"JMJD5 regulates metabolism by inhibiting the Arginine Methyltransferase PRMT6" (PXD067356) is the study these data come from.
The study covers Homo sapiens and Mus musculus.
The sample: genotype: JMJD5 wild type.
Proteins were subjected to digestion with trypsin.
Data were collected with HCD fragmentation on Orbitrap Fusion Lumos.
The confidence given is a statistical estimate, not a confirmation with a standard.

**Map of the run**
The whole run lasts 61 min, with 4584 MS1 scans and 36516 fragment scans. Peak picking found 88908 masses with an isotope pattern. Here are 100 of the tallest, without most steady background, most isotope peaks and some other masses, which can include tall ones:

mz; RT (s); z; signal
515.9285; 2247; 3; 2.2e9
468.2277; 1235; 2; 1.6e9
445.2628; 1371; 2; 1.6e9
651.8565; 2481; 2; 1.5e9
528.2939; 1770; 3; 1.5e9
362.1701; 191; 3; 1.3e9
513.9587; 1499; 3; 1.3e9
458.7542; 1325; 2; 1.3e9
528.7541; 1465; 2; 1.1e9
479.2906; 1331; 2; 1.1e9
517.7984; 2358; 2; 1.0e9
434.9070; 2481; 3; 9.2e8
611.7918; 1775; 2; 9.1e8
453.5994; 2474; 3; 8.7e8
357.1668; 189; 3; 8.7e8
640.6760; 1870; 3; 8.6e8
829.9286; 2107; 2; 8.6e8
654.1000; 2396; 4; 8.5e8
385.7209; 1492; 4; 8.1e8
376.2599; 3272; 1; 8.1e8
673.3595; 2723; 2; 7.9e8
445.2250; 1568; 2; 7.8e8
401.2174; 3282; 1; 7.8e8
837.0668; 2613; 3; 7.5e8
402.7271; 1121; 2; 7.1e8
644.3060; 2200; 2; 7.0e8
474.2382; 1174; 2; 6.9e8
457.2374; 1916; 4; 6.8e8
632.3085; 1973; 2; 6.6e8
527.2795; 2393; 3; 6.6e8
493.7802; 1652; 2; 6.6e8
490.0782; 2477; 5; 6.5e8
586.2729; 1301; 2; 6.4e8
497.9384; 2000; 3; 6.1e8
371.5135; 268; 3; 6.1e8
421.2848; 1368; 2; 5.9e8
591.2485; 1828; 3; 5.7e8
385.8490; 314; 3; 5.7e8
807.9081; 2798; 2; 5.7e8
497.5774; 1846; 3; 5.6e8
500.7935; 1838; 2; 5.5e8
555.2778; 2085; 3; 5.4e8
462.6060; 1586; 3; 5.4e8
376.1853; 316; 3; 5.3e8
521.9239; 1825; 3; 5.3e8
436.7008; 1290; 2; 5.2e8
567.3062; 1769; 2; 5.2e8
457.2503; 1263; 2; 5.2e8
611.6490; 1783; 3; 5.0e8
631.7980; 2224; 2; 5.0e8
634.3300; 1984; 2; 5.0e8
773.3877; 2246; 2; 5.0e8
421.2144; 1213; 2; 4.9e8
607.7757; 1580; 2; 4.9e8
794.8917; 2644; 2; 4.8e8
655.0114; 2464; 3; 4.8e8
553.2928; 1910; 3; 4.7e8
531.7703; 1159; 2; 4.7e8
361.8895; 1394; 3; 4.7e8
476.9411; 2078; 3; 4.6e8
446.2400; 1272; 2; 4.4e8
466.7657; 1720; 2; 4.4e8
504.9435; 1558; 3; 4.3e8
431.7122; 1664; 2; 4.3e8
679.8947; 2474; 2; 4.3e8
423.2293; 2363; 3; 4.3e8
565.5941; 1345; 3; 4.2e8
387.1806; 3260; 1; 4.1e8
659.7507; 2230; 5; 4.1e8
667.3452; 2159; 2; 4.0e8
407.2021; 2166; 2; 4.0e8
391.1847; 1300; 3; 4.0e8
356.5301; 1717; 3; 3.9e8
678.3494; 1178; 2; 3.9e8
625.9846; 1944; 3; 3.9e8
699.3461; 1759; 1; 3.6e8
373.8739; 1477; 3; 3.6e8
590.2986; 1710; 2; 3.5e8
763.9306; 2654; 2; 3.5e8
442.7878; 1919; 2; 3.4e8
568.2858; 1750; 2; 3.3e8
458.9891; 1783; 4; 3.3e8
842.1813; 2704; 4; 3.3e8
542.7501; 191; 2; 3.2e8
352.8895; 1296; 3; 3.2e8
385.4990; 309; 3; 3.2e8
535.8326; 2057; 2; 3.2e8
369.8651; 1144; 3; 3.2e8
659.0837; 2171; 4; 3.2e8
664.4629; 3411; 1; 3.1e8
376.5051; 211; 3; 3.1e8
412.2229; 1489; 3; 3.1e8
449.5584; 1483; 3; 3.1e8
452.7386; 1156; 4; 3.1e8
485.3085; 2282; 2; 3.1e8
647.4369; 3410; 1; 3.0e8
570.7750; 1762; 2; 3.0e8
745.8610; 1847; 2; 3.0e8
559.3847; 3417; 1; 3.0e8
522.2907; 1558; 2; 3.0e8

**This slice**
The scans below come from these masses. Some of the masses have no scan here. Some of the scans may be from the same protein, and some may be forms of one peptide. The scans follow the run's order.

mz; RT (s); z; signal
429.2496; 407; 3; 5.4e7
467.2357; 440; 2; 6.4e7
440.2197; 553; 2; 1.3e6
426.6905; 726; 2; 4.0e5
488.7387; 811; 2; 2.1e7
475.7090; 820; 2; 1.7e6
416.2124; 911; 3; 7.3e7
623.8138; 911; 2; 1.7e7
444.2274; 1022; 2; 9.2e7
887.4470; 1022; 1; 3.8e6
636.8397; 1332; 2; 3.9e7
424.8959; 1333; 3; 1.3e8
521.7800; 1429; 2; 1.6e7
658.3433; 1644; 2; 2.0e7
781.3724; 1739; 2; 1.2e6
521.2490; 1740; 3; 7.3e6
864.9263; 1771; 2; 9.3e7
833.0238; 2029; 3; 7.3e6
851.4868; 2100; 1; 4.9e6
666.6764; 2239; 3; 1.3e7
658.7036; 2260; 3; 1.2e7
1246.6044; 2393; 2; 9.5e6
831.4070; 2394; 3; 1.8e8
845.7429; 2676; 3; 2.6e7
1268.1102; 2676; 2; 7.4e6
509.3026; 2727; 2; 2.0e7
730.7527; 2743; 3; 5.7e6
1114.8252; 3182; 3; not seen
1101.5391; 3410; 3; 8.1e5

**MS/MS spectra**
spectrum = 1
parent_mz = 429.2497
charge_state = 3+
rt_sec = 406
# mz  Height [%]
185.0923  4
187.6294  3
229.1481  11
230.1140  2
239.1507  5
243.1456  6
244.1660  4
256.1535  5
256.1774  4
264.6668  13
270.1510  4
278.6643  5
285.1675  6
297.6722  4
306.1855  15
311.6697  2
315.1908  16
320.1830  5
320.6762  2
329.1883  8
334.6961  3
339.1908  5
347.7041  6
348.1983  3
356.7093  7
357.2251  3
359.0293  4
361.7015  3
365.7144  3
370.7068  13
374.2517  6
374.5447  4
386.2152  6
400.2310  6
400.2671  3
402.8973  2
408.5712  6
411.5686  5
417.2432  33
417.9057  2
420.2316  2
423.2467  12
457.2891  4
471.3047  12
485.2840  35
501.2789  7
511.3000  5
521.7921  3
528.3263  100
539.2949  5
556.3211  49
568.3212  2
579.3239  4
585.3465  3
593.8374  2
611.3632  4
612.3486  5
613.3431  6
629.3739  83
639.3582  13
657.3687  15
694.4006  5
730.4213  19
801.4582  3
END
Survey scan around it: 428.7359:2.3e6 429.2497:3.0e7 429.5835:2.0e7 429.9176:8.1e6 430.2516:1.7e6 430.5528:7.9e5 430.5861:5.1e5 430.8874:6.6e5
Interpretation: VRTQATTGARPK
Probability: 0.99
Other contenders: -
Protein: G-protein coupled receptor-associated sorting protein 2 (GPRASP2, Q96D09)
Fragment annotation: y2 +PK = 244.1660, y3 +R = 400.2671, y4 +A = 471.3047, y5 +G = 528.3263, y5^2 = 264.6668, y6 +T = 629.3739, y6^2 = 315.1908, y7 +T = 730.4213, y7^2 = 365.7144, y8 +A = 801.4582, y11^2 +RTQ = 593.8374, b2 +VR = 256.1774, b3 +T = 357.2251, b4 +Q = 485.2840, b4^2 = 243.1456, b5 +A = 556.3211, b5^2 = 278.6643, b6 +T = 657.3687, b6^2 = 329.1883, b10^2 = 521.7921, y5-NH3 = 511.3000, y5-NH3^2 = 256.1535, y6-H2O = 611.3632, y6-NH3 = 612.3486, y6-H2O^2 = 306.1855, y7-H2O^2 = 356.7093, b2-NH3 = 239.1507, b5-NH3 = 539.2949, b5-NH3^2 = 270.1510, b6-H2O = 639.3582, b6-H2O^2 = 320.1830, b6-NH3^2 = 320.6762, b7-H2O^2 = 370.7068, a4 = 457.2891, precursor-H2O^3 = 423.2467, internal-TQ = 230.1140, internal-GAR = 285.1675, internal-RTQ = 386.2152

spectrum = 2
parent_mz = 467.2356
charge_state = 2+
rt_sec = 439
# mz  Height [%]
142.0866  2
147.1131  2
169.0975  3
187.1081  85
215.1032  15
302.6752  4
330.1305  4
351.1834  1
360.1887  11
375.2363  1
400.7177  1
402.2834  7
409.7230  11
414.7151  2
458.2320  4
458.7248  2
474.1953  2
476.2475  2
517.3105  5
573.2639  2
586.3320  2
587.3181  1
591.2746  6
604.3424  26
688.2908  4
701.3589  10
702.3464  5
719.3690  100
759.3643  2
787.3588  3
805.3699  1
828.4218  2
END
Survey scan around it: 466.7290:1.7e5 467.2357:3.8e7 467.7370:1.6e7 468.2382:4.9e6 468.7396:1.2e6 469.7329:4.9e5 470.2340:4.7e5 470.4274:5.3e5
Interpretation: DVDSDRVK
Probability: 0.99
Other contenders: -
Protein: G-protein coupled receptor-associated sorting protein 2 (GPRASP2, Q96D09)
Fragment annotation: y1 +K = 147.1131, y3 +RV = 402.2834, y4 +D = 517.3105, y5 +S = 604.3424, y5^2 = 302.6752, y6 +D = 719.3690, y6^2 = 360.1887, y7^2 +V = 409.7230, b2 +DV = 215.1032, b3 +D = 330.1305, b6 +SDR = 688.2908, b7 +V = 787.3588, y5-H2O = 586.3320, y5-NH3 = 587.3181, y6-H2O = 701.3589, y6-NH3 = 702.3464, y6-H2O^2 = 351.1834, y7-H2O^2 = 400.7177, a2 = 187.1081, a7 = 759.3643, precursor-H2O^2 = 458.2320, precursor-NH3^2 = 458.7248, internal-DSDR = 474.1953

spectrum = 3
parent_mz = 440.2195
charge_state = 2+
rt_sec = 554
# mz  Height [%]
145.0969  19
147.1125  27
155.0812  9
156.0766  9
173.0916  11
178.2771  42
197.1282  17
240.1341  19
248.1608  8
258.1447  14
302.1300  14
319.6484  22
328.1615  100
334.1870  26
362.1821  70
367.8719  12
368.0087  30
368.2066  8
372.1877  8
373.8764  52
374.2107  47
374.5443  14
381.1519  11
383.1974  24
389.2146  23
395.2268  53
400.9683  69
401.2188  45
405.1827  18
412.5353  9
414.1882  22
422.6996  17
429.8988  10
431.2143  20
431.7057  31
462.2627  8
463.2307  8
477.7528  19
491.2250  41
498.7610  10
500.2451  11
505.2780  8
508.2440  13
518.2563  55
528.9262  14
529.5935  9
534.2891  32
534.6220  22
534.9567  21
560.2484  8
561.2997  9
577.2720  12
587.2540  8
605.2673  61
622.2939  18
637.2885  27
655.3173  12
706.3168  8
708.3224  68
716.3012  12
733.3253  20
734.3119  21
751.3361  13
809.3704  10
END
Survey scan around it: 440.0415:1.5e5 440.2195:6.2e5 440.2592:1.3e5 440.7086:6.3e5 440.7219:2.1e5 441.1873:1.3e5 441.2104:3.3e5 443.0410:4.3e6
Interpretation: [Gln->pyro-Glu]-QLHENQK
Probability: 0.99
Other contenders: -
Protein: Cyclin-D-binding Myb-like transcription factor 1 (DMTF1, Q9Y222)
Fragment annotation: y1 +K = 147.1125, y3 +NQ = 389.2146, y4 +E = 518.2563, y5 +H = 655.3173, y5^2 = 328.1615, b3 +[Gln->pyro-Glu]-QLH = 362.1821, b4 +E = 491.2250, b5 +N = 605.2673, b6 +Q = 733.3253, y2-NH3 = 258.1447, y3-NH3 = 372.1877, y4-H2O = 500.2451, y5-NH3^2 = 319.6484, b5-H2O = 587.2540, b6-NH3 = 716.3012, a2 = 197.1282, a3 = 334.1870, a4 = 463.2307, a5 = 577.2720, precursor-H2O^2 = 431.2143, precursor-NH3^2 = 431.7057, internal-HEN = 381.1519
Probable co-eluting peptide: ATAEEMTK/2 at m/z 440.71, with b2 = 173.0916, y2 = 248.1608, y4 = 508.2440, y5 = 637.2885, y6 = 708.3224, y7 = 809.3704

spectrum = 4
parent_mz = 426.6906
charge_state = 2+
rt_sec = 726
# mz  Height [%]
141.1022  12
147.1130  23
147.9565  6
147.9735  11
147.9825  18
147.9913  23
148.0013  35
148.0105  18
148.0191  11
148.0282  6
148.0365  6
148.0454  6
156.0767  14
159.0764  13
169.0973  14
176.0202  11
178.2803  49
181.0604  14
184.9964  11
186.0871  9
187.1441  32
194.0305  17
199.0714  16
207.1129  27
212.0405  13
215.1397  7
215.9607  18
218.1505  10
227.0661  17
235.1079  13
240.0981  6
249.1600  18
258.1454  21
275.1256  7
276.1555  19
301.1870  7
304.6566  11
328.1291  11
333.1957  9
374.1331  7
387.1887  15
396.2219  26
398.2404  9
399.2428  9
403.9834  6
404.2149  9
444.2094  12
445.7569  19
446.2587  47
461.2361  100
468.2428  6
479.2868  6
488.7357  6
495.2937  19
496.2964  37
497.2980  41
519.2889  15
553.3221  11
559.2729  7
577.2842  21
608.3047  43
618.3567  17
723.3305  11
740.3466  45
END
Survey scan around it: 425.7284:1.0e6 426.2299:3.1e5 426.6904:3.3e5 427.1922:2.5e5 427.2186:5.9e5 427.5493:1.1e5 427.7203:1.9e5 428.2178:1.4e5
Interpretation: EDFGQEK
Probability: 0.99
Other contenders: -
Protein: Microtubule-associated protein 1B (MAP1B, P46821)
Fragment annotation: y1 +K = 147.1130, y2 +E = 276.1555, y3 +Q = 404.2149, y4 +G = 461.2361, y5 +F = 608.3047, y5^2 = 304.6566, y6 +D = 723.3305, y2-H2O = 258.1454, y3-NH3 = 387.1887, y4-NH3 = 444.2094, b2-H2O = 227.0661, b3-H2O = 374.1331

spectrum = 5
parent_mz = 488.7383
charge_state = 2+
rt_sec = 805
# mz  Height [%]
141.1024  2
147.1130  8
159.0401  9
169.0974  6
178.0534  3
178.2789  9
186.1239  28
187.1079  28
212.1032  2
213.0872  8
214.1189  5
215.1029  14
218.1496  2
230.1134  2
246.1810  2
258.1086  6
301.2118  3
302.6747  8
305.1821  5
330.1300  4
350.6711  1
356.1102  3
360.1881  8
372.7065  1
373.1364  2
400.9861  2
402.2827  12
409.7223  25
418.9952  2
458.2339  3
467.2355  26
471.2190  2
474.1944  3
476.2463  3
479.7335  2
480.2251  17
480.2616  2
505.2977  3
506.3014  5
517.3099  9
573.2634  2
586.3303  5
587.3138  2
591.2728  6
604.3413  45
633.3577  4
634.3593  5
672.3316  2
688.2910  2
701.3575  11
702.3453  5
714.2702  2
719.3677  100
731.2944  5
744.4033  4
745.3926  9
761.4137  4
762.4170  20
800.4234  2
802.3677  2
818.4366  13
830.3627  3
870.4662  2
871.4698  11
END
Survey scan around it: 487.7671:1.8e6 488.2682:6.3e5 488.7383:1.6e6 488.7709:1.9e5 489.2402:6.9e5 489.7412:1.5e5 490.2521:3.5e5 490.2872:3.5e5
Relative to scan 2, this peptide measures about 43.01 Da heavier. The peaks in common include scan 2's y1, y3, y4, y5, y5^2, y6, y6^2 and y7^2. Moved by the same mass: that scan's b2 to 258.1086, b3 to 373.1364, b6 to 731.2944, b7 to 830.3627.
Interpretation: [Carbamyl]-DVDSDRVK
Probability: 0.85
Other contenders: anything else, 0.15
Protein: G-protein coupled receptor-associated sorting protein 2 (GPRASP2, Q96D09)
Fragment annotation: y1 +K = 147.1130, y2 +V = 246.1810, y3 +R = 402.2827, y4 +D = 517.3099, y5 +S = 604.3413, y5^2 = 302.6747, y6 +D = 719.3677, y6^2 = 360.1881, y7 +V = 818.4366, y7^2 = 409.7223, b1 +[Carbamyl]-D = 159.0401, b2 +V = 258.1086, b3 +D = 373.1364, b6 +SDR = 731.2944, b7 +V = 830.3627, y5-H2O = 586.3303, y5-NH3 = 587.3138, y6-H2O = 701.3575, y6-NH3 = 702.3453, y7-H2O = 800.4234, b6-NH3 = 714.2702, a2 = 230.1134, a7 = 802.3677, precursor-H2O^2 = 479.7335, precursor-NH3^2 = 480.2251, internal-VD-CO = 187.1079, internal-VD = 215.1029, internal-SDRV = 458.2339, internal-DSDR = 474.1944

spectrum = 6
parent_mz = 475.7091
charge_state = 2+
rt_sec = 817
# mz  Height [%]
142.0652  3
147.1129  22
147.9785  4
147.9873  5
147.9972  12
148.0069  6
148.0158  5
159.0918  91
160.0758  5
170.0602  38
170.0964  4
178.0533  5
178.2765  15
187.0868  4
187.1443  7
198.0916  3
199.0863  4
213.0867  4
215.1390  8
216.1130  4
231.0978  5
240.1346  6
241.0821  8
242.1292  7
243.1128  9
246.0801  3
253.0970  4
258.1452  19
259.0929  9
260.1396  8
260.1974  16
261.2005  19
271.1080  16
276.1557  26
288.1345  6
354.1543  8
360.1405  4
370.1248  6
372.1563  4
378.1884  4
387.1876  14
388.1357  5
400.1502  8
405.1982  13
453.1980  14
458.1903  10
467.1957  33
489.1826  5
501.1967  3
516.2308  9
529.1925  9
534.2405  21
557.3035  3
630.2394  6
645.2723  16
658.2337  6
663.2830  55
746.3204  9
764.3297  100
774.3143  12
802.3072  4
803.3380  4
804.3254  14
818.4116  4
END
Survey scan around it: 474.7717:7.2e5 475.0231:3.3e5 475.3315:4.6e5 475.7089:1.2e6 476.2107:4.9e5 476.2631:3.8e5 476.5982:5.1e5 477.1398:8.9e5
Interpretation: WTEEEEK
Probability: 0.99
Other contenders: -
Protein: Cyclin-D-binding Myb-like transcription factor 1 (DMTF1, Q9Y222)
Fragment annotation: y1 +K = 147.1129, y2 +E = 276.1557, y3 +E = 405.1982, y4 +E = 534.2405, y5 +E = 663.2830, y6 +T = 764.3297, b2 +WT = 288.1345, y2-H2O = 258.1452, y3-H2O = 387.1876, y4-H2O = 516.2308, y5-H2O = 645.2723, y6-H2O = 746.3204, a2 = 260.1396, precursor-NH3^2 = 467.1957, internal-TE-H2O = 213.0867, internal-TE = 231.0978, internal-EE-H2O = 241.0821, internal-EE = 259.0929, internal-TEE = 360.1405, internal-EEE-H2O = 370.1248, internal-EEE = 388.1357, internal-TEEE = 489.1826, Imm-W = 159.0918

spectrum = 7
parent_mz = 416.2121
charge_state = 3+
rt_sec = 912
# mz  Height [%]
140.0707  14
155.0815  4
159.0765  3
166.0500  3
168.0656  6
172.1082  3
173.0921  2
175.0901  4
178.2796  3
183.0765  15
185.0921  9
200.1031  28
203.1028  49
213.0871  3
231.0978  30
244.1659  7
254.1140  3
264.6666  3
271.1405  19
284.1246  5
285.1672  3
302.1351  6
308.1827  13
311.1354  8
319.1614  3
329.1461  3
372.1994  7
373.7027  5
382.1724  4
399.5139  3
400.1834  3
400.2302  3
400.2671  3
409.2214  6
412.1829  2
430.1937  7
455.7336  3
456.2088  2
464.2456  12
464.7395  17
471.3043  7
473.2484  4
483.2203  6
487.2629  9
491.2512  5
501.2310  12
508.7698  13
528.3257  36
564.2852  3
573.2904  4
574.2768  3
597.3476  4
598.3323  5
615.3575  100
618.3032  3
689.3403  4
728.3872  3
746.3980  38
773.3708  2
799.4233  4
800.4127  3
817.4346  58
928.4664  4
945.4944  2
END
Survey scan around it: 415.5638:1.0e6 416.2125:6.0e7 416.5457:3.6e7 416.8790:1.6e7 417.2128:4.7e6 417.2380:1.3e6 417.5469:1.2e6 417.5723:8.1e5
Interpretation: TEAQAMSGARPK
Probability: 0.99
Other contenders: -
Protein: G-protein coupled receptor-associated sorting protein 2 (GPRASP2, Q96D09)
Fragment annotation: y2 +PK = 244.1659, y3 +R = 400.2671, y4 +A = 471.3043, y5 +G = 528.3257, y5^2 = 264.6666, y6 +S = 615.3575, y6^2 = 308.1827, y7 +M = 746.3980, y7^2 = 373.7027, y8 +A = 817.4346, y8^2 = 409.2214, y9 +Q = 945.4944, y9^2 = 473.2484, y10^2 +A = 508.7698, y11^2 +E = 573.2904, b2 +TE = 231.0978, b3 +A = 302.1351, b4 +Q = 430.1937, b5 +A = 501.2310, y6-H2O = 597.3476, y6-NH3 = 598.3323, y7-H2O = 728.3872, y8-H2O = 799.4233, y8-NH3 = 800.4127, y9-NH3 = 928.4664, y9-H2O^2 = 464.2456, y9-NH3^2 = 464.7395, y11-H2O^2 = 564.2852, b2-H2O = 213.0871, b3-H2O = 284.1246, b4-H2O = 412.1829, b5-H2O = 483.2203, a2 = 203.1028, internal-AQ-CO = 172.1082, internal-AQ = 200.1031, internal-AQA = 271.1405, internal-GAR = 285.1672, internal-EAQ-H2O = 311.1354, internal-EAQ = 329.1461, internal-SGAR = 372.1994, internal-EAQA = 400.1834

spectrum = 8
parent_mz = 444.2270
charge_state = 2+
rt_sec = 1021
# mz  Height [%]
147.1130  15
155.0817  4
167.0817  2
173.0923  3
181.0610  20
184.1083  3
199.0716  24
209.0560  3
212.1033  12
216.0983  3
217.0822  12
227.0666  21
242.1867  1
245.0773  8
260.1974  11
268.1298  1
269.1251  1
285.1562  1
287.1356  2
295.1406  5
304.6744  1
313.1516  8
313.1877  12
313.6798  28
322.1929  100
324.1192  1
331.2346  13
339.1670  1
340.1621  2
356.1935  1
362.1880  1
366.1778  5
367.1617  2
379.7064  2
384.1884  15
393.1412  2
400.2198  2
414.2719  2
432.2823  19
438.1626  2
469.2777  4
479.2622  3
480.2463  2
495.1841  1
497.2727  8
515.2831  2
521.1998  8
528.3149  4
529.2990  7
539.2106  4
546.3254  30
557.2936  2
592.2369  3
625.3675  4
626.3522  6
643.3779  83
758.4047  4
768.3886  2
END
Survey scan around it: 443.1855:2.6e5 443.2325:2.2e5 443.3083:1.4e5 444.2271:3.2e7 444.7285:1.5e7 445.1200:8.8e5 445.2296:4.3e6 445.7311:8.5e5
Interpretation: EDPNTALK
Probability: 0.99
Other contenders: -
Protein: G-protein coupled receptor-associated sorting protein 2 (GPRASP2, Q96D09)
Fragment annotation: y1 +K = 147.1130, y2 +L = 260.1974, y3 +A = 331.2346, y4 +T = 432.2823, y5 +N = 546.3254, y6 +P = 643.3779, y6^2 = 322.1929, y7 +D = 758.4047, y7^2 = 379.7064, b2 +ED = 245.0773, y2-H2O = 242.1867, y4-H2O = 414.2719, y5-H2O = 528.3149, y5-NH3 = 529.2990, y6-H2O = 625.3675, y6-NH3 = 626.3522, y6-H2O^2 = 313.1877, y6-NH3^2 = 313.6798, b2-H2O = 227.0666, b3-H2O = 324.1192, b4-H2O = 438.1626, b5-H2O = 539.2106, a2 = 217.0822, internal-TA-H2O = 155.0817, internal-TA = 173.0923, internal-PN-CO = 184.1083, internal-PN = 212.1033, internal-NT = 216.0983, internal-NTA-H2O = 269.1251, internal-NTA = 287.1356, internal-PNT-H2O = 295.1406, internal-PNT = 313.1516, internal-PNTA = 384.1884, internal-NTAL = 400.2198, internal-PNTAL = 497.2727

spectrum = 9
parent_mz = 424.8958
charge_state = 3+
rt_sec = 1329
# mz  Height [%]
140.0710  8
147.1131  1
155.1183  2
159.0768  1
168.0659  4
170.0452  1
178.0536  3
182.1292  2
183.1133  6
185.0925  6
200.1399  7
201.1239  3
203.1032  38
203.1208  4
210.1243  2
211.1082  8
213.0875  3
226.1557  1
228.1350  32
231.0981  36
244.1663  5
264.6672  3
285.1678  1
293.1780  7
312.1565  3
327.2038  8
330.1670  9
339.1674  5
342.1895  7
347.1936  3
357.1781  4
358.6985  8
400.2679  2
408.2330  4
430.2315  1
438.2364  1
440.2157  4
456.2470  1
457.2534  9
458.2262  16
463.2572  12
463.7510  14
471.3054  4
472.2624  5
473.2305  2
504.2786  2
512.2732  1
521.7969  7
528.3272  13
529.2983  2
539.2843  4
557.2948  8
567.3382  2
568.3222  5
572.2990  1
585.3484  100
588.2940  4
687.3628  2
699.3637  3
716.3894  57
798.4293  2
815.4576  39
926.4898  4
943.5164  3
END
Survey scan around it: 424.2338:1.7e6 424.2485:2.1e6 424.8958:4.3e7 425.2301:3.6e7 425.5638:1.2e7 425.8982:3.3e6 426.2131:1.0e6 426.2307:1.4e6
Interpretation: TEVQVMGGARPK
Probability: 0.99
Other contenders: -
Protein: G-protein coupled receptor-associated sorting protein 2 (GPRASP2, Q96D09)
Fragment annotation: y1 +K = 147.1131, y2 +P = 244.1663, y3 +R = 400.2679, y4 +A = 471.3054, y5 +G = 528.3272, y5^2 = 264.6672, y6 +G = 585.3484, y6^2 = 293.1780, y7 +M = 716.3894, y7^2 = 358.6985, y8 +V = 815.4576, y8^2 = 408.2330, y9 +Q = 943.5164, y9^2 = 472.2624, y10^2 +V = 521.7969, b2 +TE = 231.0981, b3 +V = 330.1670, b4 +Q = 458.2262, b5 +V = 557.2948, y2-H2O = 226.1557, y6-NH3 = 568.3222, y7-NH3 = 699.3637, y8-NH3 = 798.4293, y9-NH3 = 926.4898, y9-NH3^2 = 463.7510, b2-H2O = 213.0875, b3-H2O = 312.1565, b4-H2O = 440.2157, b5-H2O = 539.2843, a2 = 203.1032, a4 = 430.2315, a5 = 529.2983, internal-VQ-CO = 200.1399, internal-VQ = 228.1350, internal-GAR = 285.1678, internal-VQV = 327.2038, internal-EVQ-H2O = 339.1674, internal-GGAR = 342.1895, internal-EVQ = 357.1781, internal-EVQV = 456.2470

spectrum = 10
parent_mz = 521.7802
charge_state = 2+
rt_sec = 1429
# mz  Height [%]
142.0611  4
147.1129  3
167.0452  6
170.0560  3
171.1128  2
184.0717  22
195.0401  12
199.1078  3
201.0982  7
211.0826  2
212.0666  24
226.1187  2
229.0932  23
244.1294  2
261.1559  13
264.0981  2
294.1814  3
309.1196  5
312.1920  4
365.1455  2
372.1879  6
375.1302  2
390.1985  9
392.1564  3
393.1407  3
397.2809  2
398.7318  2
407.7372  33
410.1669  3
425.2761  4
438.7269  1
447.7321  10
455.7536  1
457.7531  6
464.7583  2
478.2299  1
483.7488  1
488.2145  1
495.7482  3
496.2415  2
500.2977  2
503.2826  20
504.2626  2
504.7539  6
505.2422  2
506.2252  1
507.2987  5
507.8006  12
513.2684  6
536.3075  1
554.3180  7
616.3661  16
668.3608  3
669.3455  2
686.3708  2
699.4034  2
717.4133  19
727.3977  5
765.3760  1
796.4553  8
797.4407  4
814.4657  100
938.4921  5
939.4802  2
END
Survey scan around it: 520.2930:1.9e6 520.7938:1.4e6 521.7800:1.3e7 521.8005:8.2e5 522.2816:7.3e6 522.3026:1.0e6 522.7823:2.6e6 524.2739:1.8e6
Interpretation: NNPTLLENK
Probability: 0.99
Other contenders: -
Protein: Cyclin-D-binding Myb-like transcription factor 1 (DMTF1, Q9Y222)
Fragment annotation: y1 +K = 147.1129, y2 +N = 261.1559, y3 +E = 390.1985, y4 +L = 503.2826, y5 +L = 616.3661, y6 +T = 717.4133, y7 +P = 814.4657, y7^2 = 407.7372, y8^2 +N = 464.7583, b2 +NN = 229.0932, y2-NH3 = 244.1294, y3-H2O = 372.1879, y6-H2O = 699.4034, y7-H2O = 796.4553, y7-NH3 = 797.4407, y7-H2O^2 = 398.7318, y8-H2O^2 = 455.7536, b2-H2O = 211.0826, b2-NH3 = 212.0666, b3-NH3 = 309.1196, b4-NH3 = 410.1669, b7-NH3 = 765.3760, a2 = 201.0982, precursor-NH3^2 = 513.2684, internal-PT-CO = 171.1128, internal-PT = 199.1078, internal-PTL-H2O = 294.1814, internal-PTL = 312.1920, internal-PTLL = 425.2761, internal-PTLLE = 554.3180, internal-PTLLEN = 668.3608

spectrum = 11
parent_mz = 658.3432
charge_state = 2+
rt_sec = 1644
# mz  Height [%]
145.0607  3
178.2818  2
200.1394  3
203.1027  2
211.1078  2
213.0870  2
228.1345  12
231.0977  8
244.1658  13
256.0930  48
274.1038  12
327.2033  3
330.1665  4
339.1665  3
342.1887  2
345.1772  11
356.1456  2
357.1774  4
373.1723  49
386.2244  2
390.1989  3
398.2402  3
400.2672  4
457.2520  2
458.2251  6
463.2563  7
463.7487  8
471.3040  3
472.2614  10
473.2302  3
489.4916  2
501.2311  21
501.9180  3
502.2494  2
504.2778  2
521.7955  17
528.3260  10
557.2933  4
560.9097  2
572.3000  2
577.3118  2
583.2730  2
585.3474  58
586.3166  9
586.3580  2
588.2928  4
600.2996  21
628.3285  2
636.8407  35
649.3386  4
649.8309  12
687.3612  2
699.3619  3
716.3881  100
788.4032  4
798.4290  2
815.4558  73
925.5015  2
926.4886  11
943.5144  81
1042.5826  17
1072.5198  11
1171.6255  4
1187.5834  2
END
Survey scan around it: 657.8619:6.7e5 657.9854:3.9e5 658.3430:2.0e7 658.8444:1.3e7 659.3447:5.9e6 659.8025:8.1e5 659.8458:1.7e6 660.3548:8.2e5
Relative to scan 9, this peptide measures about 43.01 Da heavier. Recurring here: scan 9's y4, y5, y6, y7, y8, y9, y9^2 and y10^2. Shifted by that mass: that scan's b2 to 274.1038, b3 to 373.1723, b4 to 501.2311, b5 to 600.2996.
Interpretation: [Carbamyl]-TEVQVMGGARPK
Probability: 0.90
Other contenders: -
Protein: G-protein coupled receptor-associated sorting protein 2 (GPRASP2, Q96D09)
Fragment annotation: y2 +PK = 244.1658, y3 +R = 400.2672, y4 +A = 471.3040, y5 +G = 528.3260, y6 +G = 585.3474, y7 +M = 716.3881, y8 +V = 815.4558, y9 +Q = 943.5144, y9^2 = 472.2614, y10 +V = 1042.5826, y10^2 = 521.7955, y11 +E = 1171.6255, y11^2 = 586.3166, b1 +[Carbamyl]-T = 145.0607, b2 +E = 274.1038, b3 +V = 373.1723, b4 +Q = 501.2311, b5 +V = 600.2996, b10 = 1072.5198, y7-NH3 = 699.3619, y8-NH3 = 798.4290, y9-NH3 = 926.4886, y9-NH3^2 = 463.7487, y11-H2O^2 = 577.3118, b2-H2O = 256.0930, b5-NH3 = 583.2730, a3 = 345.1772, precursor-H2O^2 = 649.3386, precursor-NH3^2 = 649.8309, internal-VQ-CO = 200.1394, internal-VQ = 228.1345, internal-VQV = 327.2033, internal-EVQ-H2O = 339.1665, internal-GGAR = 342.1887, internal-EVQ = 357.1774

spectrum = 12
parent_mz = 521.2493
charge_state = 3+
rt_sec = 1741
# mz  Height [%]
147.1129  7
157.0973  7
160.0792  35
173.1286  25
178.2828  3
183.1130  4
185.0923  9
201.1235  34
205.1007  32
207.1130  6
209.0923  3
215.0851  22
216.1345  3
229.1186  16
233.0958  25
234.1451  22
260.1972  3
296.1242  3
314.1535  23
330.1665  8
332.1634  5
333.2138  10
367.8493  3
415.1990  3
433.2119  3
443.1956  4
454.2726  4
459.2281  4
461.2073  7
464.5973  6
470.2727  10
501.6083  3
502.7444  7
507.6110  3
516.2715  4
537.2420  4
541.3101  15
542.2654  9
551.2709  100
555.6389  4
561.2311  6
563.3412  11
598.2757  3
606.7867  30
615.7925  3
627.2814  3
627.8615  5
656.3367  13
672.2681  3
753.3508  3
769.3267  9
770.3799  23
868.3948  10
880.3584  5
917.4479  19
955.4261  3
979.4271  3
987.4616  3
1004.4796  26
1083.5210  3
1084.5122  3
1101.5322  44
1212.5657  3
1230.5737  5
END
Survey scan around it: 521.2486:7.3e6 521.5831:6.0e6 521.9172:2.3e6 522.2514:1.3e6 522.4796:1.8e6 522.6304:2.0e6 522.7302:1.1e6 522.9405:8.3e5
Interpretation: MTVEPSFNDAHVSK
Probability: 0.99
Other contenders: -
Protein: Cyclin-D-binding Myb-like transcription factor 1 (DMTF1, Q9Y222)
Fragment annotation: y1 +K = 147.1129, y2 +S = 234.1451, y3 +V = 333.2138, y4 +H = 470.2727, y5 +A = 541.3101, y6 +D = 656.3367, y7 +N = 770.3799, y8 +F = 917.4479, y8^2 = 459.2281, y9 +S = 1004.4796, y9^2 = 502.7444, y10 +P = 1101.5322, y10^2 = 551.2709, y11 +E = 1230.5737, y11^2 = 615.7925, b2 +MT = 233.0958, b3 +V = 332.1634, b4 +E = 461.2073, y2-H2O = 216.1345, y7-NH3 = 753.3508, y9-NH3 = 987.4616, y10-H2O = 1083.5210, y10-NH3 = 1084.5122, y10-H2O^2 = 542.2654, y11-H2O = 1212.5657, y11-H2O^2 = 606.7867, b2-H2O = 215.0851, b3-H2O = 314.1535, b4-H2O = 443.1956, b6-H2O = 627.2814, a2 = 205.1007, a4 = 433.2119, internal-PS-CO = 157.0973, internal-TV-CO = 173.1286, internal-TV-H2O = 183.1130, internal-PS = 185.0923, internal-TV = 201.1235, internal-VE = 229.1186, internal-TVE = 330.1665, internal-PSFND = 561.2311

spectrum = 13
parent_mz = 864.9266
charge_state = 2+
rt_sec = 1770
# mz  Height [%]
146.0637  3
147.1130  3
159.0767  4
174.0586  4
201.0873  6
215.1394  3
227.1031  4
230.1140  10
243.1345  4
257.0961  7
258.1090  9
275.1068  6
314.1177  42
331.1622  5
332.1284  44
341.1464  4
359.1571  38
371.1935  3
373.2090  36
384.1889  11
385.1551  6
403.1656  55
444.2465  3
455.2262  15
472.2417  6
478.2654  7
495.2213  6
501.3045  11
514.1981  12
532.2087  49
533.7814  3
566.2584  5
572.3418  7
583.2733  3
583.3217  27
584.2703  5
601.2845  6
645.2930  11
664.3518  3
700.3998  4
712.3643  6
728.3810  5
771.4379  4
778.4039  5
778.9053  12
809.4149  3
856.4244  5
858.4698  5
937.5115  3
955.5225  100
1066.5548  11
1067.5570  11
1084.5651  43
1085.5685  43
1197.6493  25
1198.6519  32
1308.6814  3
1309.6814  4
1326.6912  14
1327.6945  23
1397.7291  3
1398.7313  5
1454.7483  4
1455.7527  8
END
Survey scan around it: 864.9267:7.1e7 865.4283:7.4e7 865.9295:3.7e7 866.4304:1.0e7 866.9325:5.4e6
Interpretation: [Acetyl]-MTGAEIEPSAQAKPEK
Probability: 0.99
Other contenders: -
Protein: G-protein coupled receptor-associated sorting protein 2 (GPRASP2, Q96D09)
Fragment annotation: y1 +K = 147.1130, y3 +PE = 373.2090, y4 +K = 501.3045, y5 +A = 572.3418, y6 +Q = 700.3998, y7 +A = 771.4379, y8 +S = 858.4698, y9 +P = 955.5225, y9^2 = 478.2654, y10 +E = 1084.5651, y11 +I = 1197.6493, y12 +E = 1326.6912, y13 +A = 1397.7291, y14 +G = 1454.7483, y15^2 +T = 778.4039, b1 +[Acetyl]-M = 174.0586, b2 +T = 275.1068, b3 +G = 332.1284, b4 +A = 403.1656, b5 +E = 532.2087, b6 +I = 645.2930, y9-H2O = 937.5115, y10-H2O = 1066.5548, y10-H2O^2 = 533.7814, y12-H2O = 1308.6814, b2-H2O = 257.0961, b3-H2O = 314.1177, b4-H2O = 385.1551, b5-H2O = 514.1981, a1 = 146.0637, precursor-NH3^2 = 856.4244, internal-TG = 159.0767, internal-AE = 201.0873, internal-EI-CO = 215.1394, internal-EP = 227.1031, internal-TGA = 230.1140, internal-EI = 243.1345, internal-GAE = 258.1090, internal-TGAE = 359.1571, internal-GAEI = 371.1935, internal-PSAQ = 384.1889, internal-PSAQA = 455.2262, internal-PSAQAK = 583.3217, y10-H2O 13C = 1067.5570, y10 13C = 1085.5685, y11 13C = 1198.6519, y12-H2O 13C = 1309.6814, y12 13C = 1327.6945, y13 13C = 1398.7313

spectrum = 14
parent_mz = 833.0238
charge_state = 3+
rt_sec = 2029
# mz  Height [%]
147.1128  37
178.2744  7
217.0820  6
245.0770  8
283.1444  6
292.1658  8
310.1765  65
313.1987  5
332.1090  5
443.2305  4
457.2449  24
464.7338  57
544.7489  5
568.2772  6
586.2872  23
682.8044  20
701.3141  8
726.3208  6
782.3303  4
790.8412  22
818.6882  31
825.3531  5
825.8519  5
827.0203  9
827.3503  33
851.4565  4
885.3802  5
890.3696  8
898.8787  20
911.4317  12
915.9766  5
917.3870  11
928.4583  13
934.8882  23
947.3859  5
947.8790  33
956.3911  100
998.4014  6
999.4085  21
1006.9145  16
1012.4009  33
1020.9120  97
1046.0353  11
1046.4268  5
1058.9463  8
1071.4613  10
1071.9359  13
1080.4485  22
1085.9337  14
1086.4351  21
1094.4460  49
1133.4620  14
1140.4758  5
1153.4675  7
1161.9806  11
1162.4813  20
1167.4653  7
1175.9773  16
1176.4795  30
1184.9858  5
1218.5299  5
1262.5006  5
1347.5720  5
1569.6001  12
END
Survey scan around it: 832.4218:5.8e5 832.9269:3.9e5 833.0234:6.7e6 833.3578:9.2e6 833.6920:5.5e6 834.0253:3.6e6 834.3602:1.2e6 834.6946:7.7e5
Interpretation: [Carbamyl]-LRTNREDC[Carbamidomethyl]FESESEDEFYK
Probability: 0.45
Other contenders: anything else, 0.55
Protein: G-protein coupled receptor-associated sorting protein 2 (GPRASP2, Q96D09), if the peptide is right
Fragment annotation: y1 +K = 147.1128, y2 +Y = 310.1765, y3 +F = 457.2449, y4 +E = 586.2872, y5 +D = 701.3141, y7 +SE = 917.3870, y8 +E = 1046.4268, y9 +S = 1133.4620, y10 +E = 1262.5006, y12 +C[Carbamidomethyl]F = 1569.6001, b2 +[Carbamyl]-LR = 313.1987, b7 = 928.4583, b7^2 = 464.7338, b8^2 +C[Carbamidomethyl] = 544.7489, b10^2 +FE = 682.8044, b11^2 +S = 726.3208, b12^2 +E = 790.8412, b14^2 +SE = 898.8787, b15^2 +D = 956.3911, b16^2 +E = 1020.9120, b17^2 +F = 1094.4460, b18^2 +Y = 1175.9773, y2-H2O = 292.1658, y4-H2O = 568.2772, y18-H2O^2 = 1161.9806, y18-NH3^2 = 1162.4813, b7-NH3 = 911.4317, b8-NH3 = 1071.4613, b9-NH3 = 1218.5299, b10-NH3 = 1347.5720, b12-NH3^2 = 782.3303, b13-H2O^2 = 825.3531, b13-NH3^2 = 825.8519, b14-NH3^2 = 890.3696, b15-H2O^2 = 947.3859, b15-NH3^2 = 947.8790, b16-NH3^2 = 1012.4009, b17-NH3^2 = 1085.9337, b18-NH3^2 = 1167.4653, precursor-H2O^3 = 827.0203, precursor-NH3^3 = 827.3503, internal-ES = 217.0820, internal-ED = 245.0770, internal-SED = 332.1090, b17-NH3^2 13C = 1086.4351, b18^2 13C = 1176.4795

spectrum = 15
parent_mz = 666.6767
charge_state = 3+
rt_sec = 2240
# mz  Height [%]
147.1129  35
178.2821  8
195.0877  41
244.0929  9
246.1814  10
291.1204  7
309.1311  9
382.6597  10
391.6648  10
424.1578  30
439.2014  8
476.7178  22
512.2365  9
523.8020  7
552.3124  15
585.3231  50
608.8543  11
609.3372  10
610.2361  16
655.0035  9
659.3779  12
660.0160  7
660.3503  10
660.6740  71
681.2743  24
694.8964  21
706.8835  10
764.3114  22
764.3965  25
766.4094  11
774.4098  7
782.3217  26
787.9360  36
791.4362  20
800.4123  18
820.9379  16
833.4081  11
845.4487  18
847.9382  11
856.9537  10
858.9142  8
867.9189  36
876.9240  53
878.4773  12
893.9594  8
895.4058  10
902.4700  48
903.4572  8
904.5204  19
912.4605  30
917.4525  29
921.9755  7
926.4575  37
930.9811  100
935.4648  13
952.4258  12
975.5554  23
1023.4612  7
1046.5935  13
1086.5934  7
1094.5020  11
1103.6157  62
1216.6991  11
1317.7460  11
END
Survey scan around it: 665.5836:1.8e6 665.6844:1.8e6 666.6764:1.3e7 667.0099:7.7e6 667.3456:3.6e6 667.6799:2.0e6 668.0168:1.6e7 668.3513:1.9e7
Interpretation: HGNDWATIGAALGRSASSVK
Probability: 0.99
Other contenders: -
Protein: Cyclin-D-binding Myb-like transcription factor 1 (DMTF1, Q9Y222)
Fragment annotation: y1 +K = 147.1129, y2 +V = 246.1814, y8 = 791.4362, y9 +L = 904.5204, y10 +A = 975.5554, y11 +A = 1046.5935, y11^2 = 523.8020, y12 +G = 1103.6157, y12^2 = 552.3124, y13 +I = 1216.6991, y13^2 = 608.8543, y14 +T = 1317.7460, y14^2 = 659.3779, y15^2 +A = 694.8964, y16^2 +W = 787.9360, y17^2 +D = 845.4487, y18^2 +N = 902.4700, y19^2 +G = 930.9811, b2 +HG = 195.0877, b3 +N = 309.1311, b4 +D = 424.1578, b5 +W = 610.2361, b6 +A = 681.2743, b7 +T = 782.3217, b7^2 = 391.6648, b8 +I = 895.4058, b9 +G = 952.4258, b9^2 = 476.7178, b10 +A = 1023.4612, b10^2 = 512.2365, b11 +A = 1094.5020, b17^2 = 833.4081, b18^2 +S = 876.9240, b19^2 +V = 926.4575, y8-NH3 = 774.4098, y12-NH3 = 1086.5934, y18-NH3^2 = 893.9594, y19-H2O^2 = 921.9755, b3-H2O = 291.1204, b7-H2O = 764.3114, b7-H2O^2 = 382.6597, b8-H2O^2 = 439.2014, b18-H2O^2 = 867.9189, b19-H2O^2 = 917.4525, precursor-H2O^3 = 660.6740

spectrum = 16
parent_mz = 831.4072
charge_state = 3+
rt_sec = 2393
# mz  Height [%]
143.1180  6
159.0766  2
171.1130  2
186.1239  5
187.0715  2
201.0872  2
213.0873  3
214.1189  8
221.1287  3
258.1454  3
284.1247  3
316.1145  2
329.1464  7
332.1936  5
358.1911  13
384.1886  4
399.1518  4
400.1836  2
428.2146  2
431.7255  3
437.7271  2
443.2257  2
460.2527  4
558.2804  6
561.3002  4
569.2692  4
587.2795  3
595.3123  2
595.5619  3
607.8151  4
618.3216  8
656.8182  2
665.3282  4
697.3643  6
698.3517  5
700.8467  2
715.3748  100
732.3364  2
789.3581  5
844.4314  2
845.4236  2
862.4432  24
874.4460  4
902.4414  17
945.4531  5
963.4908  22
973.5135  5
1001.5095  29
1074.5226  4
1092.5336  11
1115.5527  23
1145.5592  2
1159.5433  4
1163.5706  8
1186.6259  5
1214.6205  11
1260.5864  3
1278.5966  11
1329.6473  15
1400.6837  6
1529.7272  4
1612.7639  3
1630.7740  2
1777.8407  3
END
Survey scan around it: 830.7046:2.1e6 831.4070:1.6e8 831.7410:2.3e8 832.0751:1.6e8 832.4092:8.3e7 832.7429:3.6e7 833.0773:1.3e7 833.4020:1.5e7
Interpretation: GLSMDRELVNVDAETFPGTQGQK
Probability: 0.99
Other contenders: -
Protein: G-protein coupled receptor-associated sorting protein 2 (GPRASP2, Q96D09)
Fragment annotation: y3 +GQK = 332.1936, y4 +Q = 460.2527, y5 +T = 561.3002, y6 +G = 618.3216, y7 +P = 715.3748, y7^2 = 358.1911, y8 +F = 862.4432, y8^2 = 431.7255, y9 +T = 963.4908, y10 +E = 1092.5336, y11 +A = 1163.5706, y12 +D = 1278.5966, b2 +GL = 171.1130, b3 +S = 258.1454, b7 = 789.3581, b8 +L = 902.4414, b9 +V = 1001.5095, b10 +N = 1115.5527, b10^2 = 558.2804, b11 +V = 1214.6205, b11^2 = 607.8151, b12 +D = 1329.6473, b12^2 = 665.3282, b13 +A = 1400.6837, b13^2 = 700.8467, b14 +E = 1529.7272, b15 +T = 1630.7740, b16 +F = 1777.8407, y4-NH3 = 443.2257, y7-H2O = 697.3643, y7-NH3 = 698.3517, y8-H2O = 844.4314, y8-NH3 = 845.4236, y10-H2O = 1074.5226, y11-H2O = 1145.5592, y12-H2O = 1260.5864, b12-NH3^2 = 656.8182, b15-H2O = 1612.7639, a2 = 143.1180, a8 = 874.4460, a9 = 973.5135, a11 = 1186.6259, internal-GT = 159.0766, internal-VN-CO = 186.1239, internal-DA = 187.0715, internal-AE = 201.0872, internal-VN = 214.1189, internal-DAE = 316.1145, internal-NVD = 329.1464, internal-PGTQ = 384.1886, internal-NVDA = 400.1836, internal-VNVD = 428.2146, internal-PGTQGQ = 569.2692

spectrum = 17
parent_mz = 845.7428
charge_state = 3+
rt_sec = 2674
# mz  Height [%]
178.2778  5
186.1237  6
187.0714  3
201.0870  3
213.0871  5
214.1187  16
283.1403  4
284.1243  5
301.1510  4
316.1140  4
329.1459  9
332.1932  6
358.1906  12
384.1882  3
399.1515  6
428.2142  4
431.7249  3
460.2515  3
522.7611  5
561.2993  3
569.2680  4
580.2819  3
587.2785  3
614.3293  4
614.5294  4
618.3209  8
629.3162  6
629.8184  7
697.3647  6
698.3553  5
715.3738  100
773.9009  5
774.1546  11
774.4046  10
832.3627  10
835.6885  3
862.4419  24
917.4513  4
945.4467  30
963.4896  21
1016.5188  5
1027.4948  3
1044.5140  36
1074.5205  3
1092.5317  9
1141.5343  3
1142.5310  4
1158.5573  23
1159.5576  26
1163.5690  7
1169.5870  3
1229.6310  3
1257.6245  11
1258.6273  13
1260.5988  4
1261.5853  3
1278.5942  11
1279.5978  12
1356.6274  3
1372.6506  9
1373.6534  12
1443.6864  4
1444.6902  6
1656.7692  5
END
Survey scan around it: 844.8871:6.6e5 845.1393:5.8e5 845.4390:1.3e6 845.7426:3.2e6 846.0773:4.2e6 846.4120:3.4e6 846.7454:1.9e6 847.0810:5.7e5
Compared with scan 16, the neutral mass is about 43.01 Da heavier. The peaks in common include scan 16's y7, y7^2, y8, y8^2, y9, y10, y11 and y12. Shifted by that mass: that scan's b2 to 214.1187, b3 to 301.1510, b7 to 832.3627, b8 to 945.4467, b9 to 1044.5140.
Interpretation: [Carbamyl]-GLSMDRELVNVDAETFPGTQGQK
Probability: 0.85
Other contenders: anything else, 0.15
Protein: G-protein coupled receptor-associated sorting protein 2 (GPRASP2, Q96D09)
Fragment annotation: y3 +GQK = 332.1932, y4 +Q = 460.2515, y5 +T = 561.2993, y6 +G = 618.3209, y7 +P = 715.3738, y7^2 = 358.1906, y8 +F = 862.4419, y8^2 = 431.7249, y9 +T = 963.4896, y10 +E = 1092.5317, y11 +A = 1163.5690, y12 +D = 1278.5942, b2 +[Carbamyl]-GL = 214.1187, b3 +S = 301.1510, b7 = 832.3627, b8 +L = 945.4467, b9 +V = 1044.5140, b9^2 = 522.7611, b10 +N = 1158.5573, b11 +V = 1257.6245, b11^2 = 629.3162, b12 +D = 1372.6506, b13 +A = 1443.6864, y7-H2O = 697.3647, y10-H2O = 1074.5205, b3-H2O = 283.1403, b9-NH3 = 1027.4948, b10-NH3 = 1141.5343, a2 = 186.1237, a8 = 917.4513, a9 = 1016.5188, a11 = 1229.6310, internal-DA = 187.0714, internal-AE = 201.0870, internal-DAE = 316.1140, internal-NVD = 329.1459, internal-PGTQ = 384.1882, internal-VNVD = 428.2142, internal-PGTQGQ = 569.2680, b11^2 13C = 629.8184, b10 13C = 1159.5576, b11 13C = 1258.6273, y12 13C = 1279.5978, b12 13C = 1373.6534, b13 13C = 1444.6902

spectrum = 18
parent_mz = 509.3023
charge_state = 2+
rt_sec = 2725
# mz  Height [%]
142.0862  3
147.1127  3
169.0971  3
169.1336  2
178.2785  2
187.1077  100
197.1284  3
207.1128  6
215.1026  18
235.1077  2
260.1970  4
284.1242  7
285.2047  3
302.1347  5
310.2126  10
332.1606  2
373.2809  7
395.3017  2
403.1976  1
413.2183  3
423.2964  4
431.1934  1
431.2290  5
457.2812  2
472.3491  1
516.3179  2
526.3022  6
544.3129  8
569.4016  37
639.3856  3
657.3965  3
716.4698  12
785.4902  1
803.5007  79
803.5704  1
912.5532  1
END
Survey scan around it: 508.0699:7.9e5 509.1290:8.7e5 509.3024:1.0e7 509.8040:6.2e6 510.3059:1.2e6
Interpretation: DVSFPVLIK
Probability: 0.99
Other contenders: -
Protein: Cyclin-D-binding Myb-like transcription factor 1 (DMTF1, Q9Y222)
Fragment annotation: y1 +K = 147.1127, y2 +I = 260.1970, y3 +L = 373.2809, y4 +V = 472.3491, y5 +P = 569.4016, y5^2 = 285.2047, y6 +F = 716.4698, y7 +S = 803.5007, b2 +DV = 215.1026, b3 +S = 302.1347, y7-H2O = 785.4902, b3-H2O = 284.1242, b4-H2O = 431.1934, a2 = 187.1077, internal-PV-CO = 169.1336, internal-PV = 197.1284, internal-SF-CO = 207.1128, internal-SF = 235.1077, internal-PVL = 310.2126, internal-SFP = 332.1606, internal-PVLI = 423.2964, internal-VSFP = 431.2290, internal-FPVL = 457.2812

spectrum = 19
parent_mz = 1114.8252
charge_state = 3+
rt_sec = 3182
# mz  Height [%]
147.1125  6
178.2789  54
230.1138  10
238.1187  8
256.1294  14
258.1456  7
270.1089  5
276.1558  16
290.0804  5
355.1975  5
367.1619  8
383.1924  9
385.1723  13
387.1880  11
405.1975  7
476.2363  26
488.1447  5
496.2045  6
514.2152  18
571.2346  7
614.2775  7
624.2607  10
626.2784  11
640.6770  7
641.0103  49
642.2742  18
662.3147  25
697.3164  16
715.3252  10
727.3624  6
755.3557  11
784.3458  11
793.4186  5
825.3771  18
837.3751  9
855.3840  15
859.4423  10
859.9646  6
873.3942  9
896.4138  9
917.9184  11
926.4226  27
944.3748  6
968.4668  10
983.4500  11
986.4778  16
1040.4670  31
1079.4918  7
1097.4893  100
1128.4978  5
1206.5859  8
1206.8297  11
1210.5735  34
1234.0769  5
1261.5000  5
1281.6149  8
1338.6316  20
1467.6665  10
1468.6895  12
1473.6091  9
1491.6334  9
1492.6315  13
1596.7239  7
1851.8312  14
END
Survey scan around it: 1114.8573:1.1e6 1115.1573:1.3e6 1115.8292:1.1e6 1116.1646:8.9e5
Interpretation: EASLEGGASAIC[Carbamidomethyl]ESEPGTEEGAIGGSAYWAEEK
Probability: 0.99
Other contenders: -
Protein: G-protein coupled receptor-associated sorting protein 2 (GPRASP2, Q96D09)
Fragment annotation: y1 +K = 147.1125, y2 +E = 276.1558, y3 +E = 405.1975, y4 +A = 476.2363, y5 +W = 662.3147, y6 +Y = 825.3771, y7 +A = 896.4138, y8 +S = 983.4500, y9 +G = 1040.4670, y10 +G = 1097.4893, y11 +I = 1210.5735, y12 +A = 1281.6149, y13 +G = 1338.6316, y14 +E = 1467.6665, y15 +E = 1596.7239, y18 +PGT = 1851.8312, y18^2 = 926.4226, b8 = 715.3252, b10 +SA = 873.3942, b11 +I = 986.4778, b15 = 1491.6334, y2-H2O = 258.1456, y3-H2O = 387.1880, b3-H2O = 270.1089, b4-H2O = 383.1924, b7-H2O = 626.2784, b8-H2O = 697.3164, b9-H2O = 784.3458, b10-H2O = 855.3840, b11-H2O = 968.4668, b12-H2O = 1128.4978, b15-H2O = 1473.6091, internal-ASA = 230.1138, internal-PGT-H2O = 238.1187, internal-PGT = 256.1294, internal-C[Carbamidomethyl]E = 290.0804, internal-EPGT = 385.1723, internal-PGTEE = 514.2152, internal-PGTEEG = 571.2346, b15 13C = 1492.6315

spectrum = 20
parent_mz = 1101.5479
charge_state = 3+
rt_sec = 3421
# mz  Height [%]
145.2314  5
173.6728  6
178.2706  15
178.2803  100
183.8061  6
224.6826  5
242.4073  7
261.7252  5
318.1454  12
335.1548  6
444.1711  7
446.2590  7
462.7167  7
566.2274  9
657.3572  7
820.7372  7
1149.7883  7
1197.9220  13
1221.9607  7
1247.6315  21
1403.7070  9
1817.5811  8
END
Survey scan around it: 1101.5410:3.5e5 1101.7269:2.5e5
Interpretation: unidentified

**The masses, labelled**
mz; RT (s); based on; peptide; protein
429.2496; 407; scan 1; VRTQATTGARPK; GPRASP2
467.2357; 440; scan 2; DVDSDRVK; GPRASP2
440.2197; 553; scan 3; [Gln->pyro-Glu]-QLHENQK; DMTF1
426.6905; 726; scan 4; EDFGQEK; MAP1B
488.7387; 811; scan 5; [Carbamyl]-DVDSDRVK; GPRASP2
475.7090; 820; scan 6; WTEEEEK; DMTF1
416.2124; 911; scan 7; TEAQAMSGARPK; GPRASP2
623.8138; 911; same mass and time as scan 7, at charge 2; TEAQAMSGARPK; GPRASP2
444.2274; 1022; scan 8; EDPNTALK; GPRASP2
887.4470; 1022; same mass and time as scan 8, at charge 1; EDPNTALK; GPRASP2
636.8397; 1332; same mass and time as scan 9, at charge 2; TEVQVMGGARPK; GPRASP2
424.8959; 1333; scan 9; TEVQVMGGARPK; GPRASP2
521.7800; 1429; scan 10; NNPTLLENK; DMTF1
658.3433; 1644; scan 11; [Carbamyl]-TEVQVMGGARPK; GPRASP2
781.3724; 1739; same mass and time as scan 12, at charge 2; MTVEPSFNDAHVSK; DMTF1
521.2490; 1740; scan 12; MTVEPSFNDAHVSK; DMTF1
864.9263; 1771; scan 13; [Acetyl]-MTGAEIEPSAQAKPEK; GPRASP2
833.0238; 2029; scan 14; [Carbamyl]-LRTNREDC[Carbamidomethyl]FESESEDEFYK (only a guess); GPRASP2, if the peptide is right
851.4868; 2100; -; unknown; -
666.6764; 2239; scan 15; HGNDWATIGAALGRSASSVK; DMTF1
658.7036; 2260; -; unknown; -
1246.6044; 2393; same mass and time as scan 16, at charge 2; GLSMDRELVNVDAETFPGTQGQK; GPRASP2
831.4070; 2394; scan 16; GLSMDRELVNVDAETFPGTQGQK; GPRASP2
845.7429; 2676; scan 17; [Carbamyl]-GLSMDRELVNVDAETFPGTQGQK; GPRASP2
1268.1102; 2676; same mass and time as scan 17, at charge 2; [Carbamyl]-GLSMDRELVNVDAETFPGTQGQK; GPRASP2
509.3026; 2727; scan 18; DVSFPVLIK; DMTF1
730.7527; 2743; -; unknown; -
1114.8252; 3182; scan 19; EASLEGGASAIC[Carbamidomethyl]ESEPGTEEGAIGGSAYWAEEK; GPRASP2
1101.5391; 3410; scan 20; unknown; -

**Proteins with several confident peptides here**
- Scans 1, 2, 5, 7, 8, 9, 11, 13, 16, 17 and 19: 8 peptides of G-protein coupled receptor-associated sorting protein 2 (GPRASP2, Q96D09). These scans cover residues 1-16, 40-51, 64-87, 168-190, 356-363, 369-376 and 396-428 of its 838 residues. Scan 14 may belong here too.
- Scans 3, 6, 10, 12, 15 and 18: 6 peptides of Cyclin-D-binding Myb-like transcription factor 1 (DMTF1, Q9Y222). These scans cover residues 242-261, 276-282, 396-404, 408-423 and 621-634 of its 760 residues.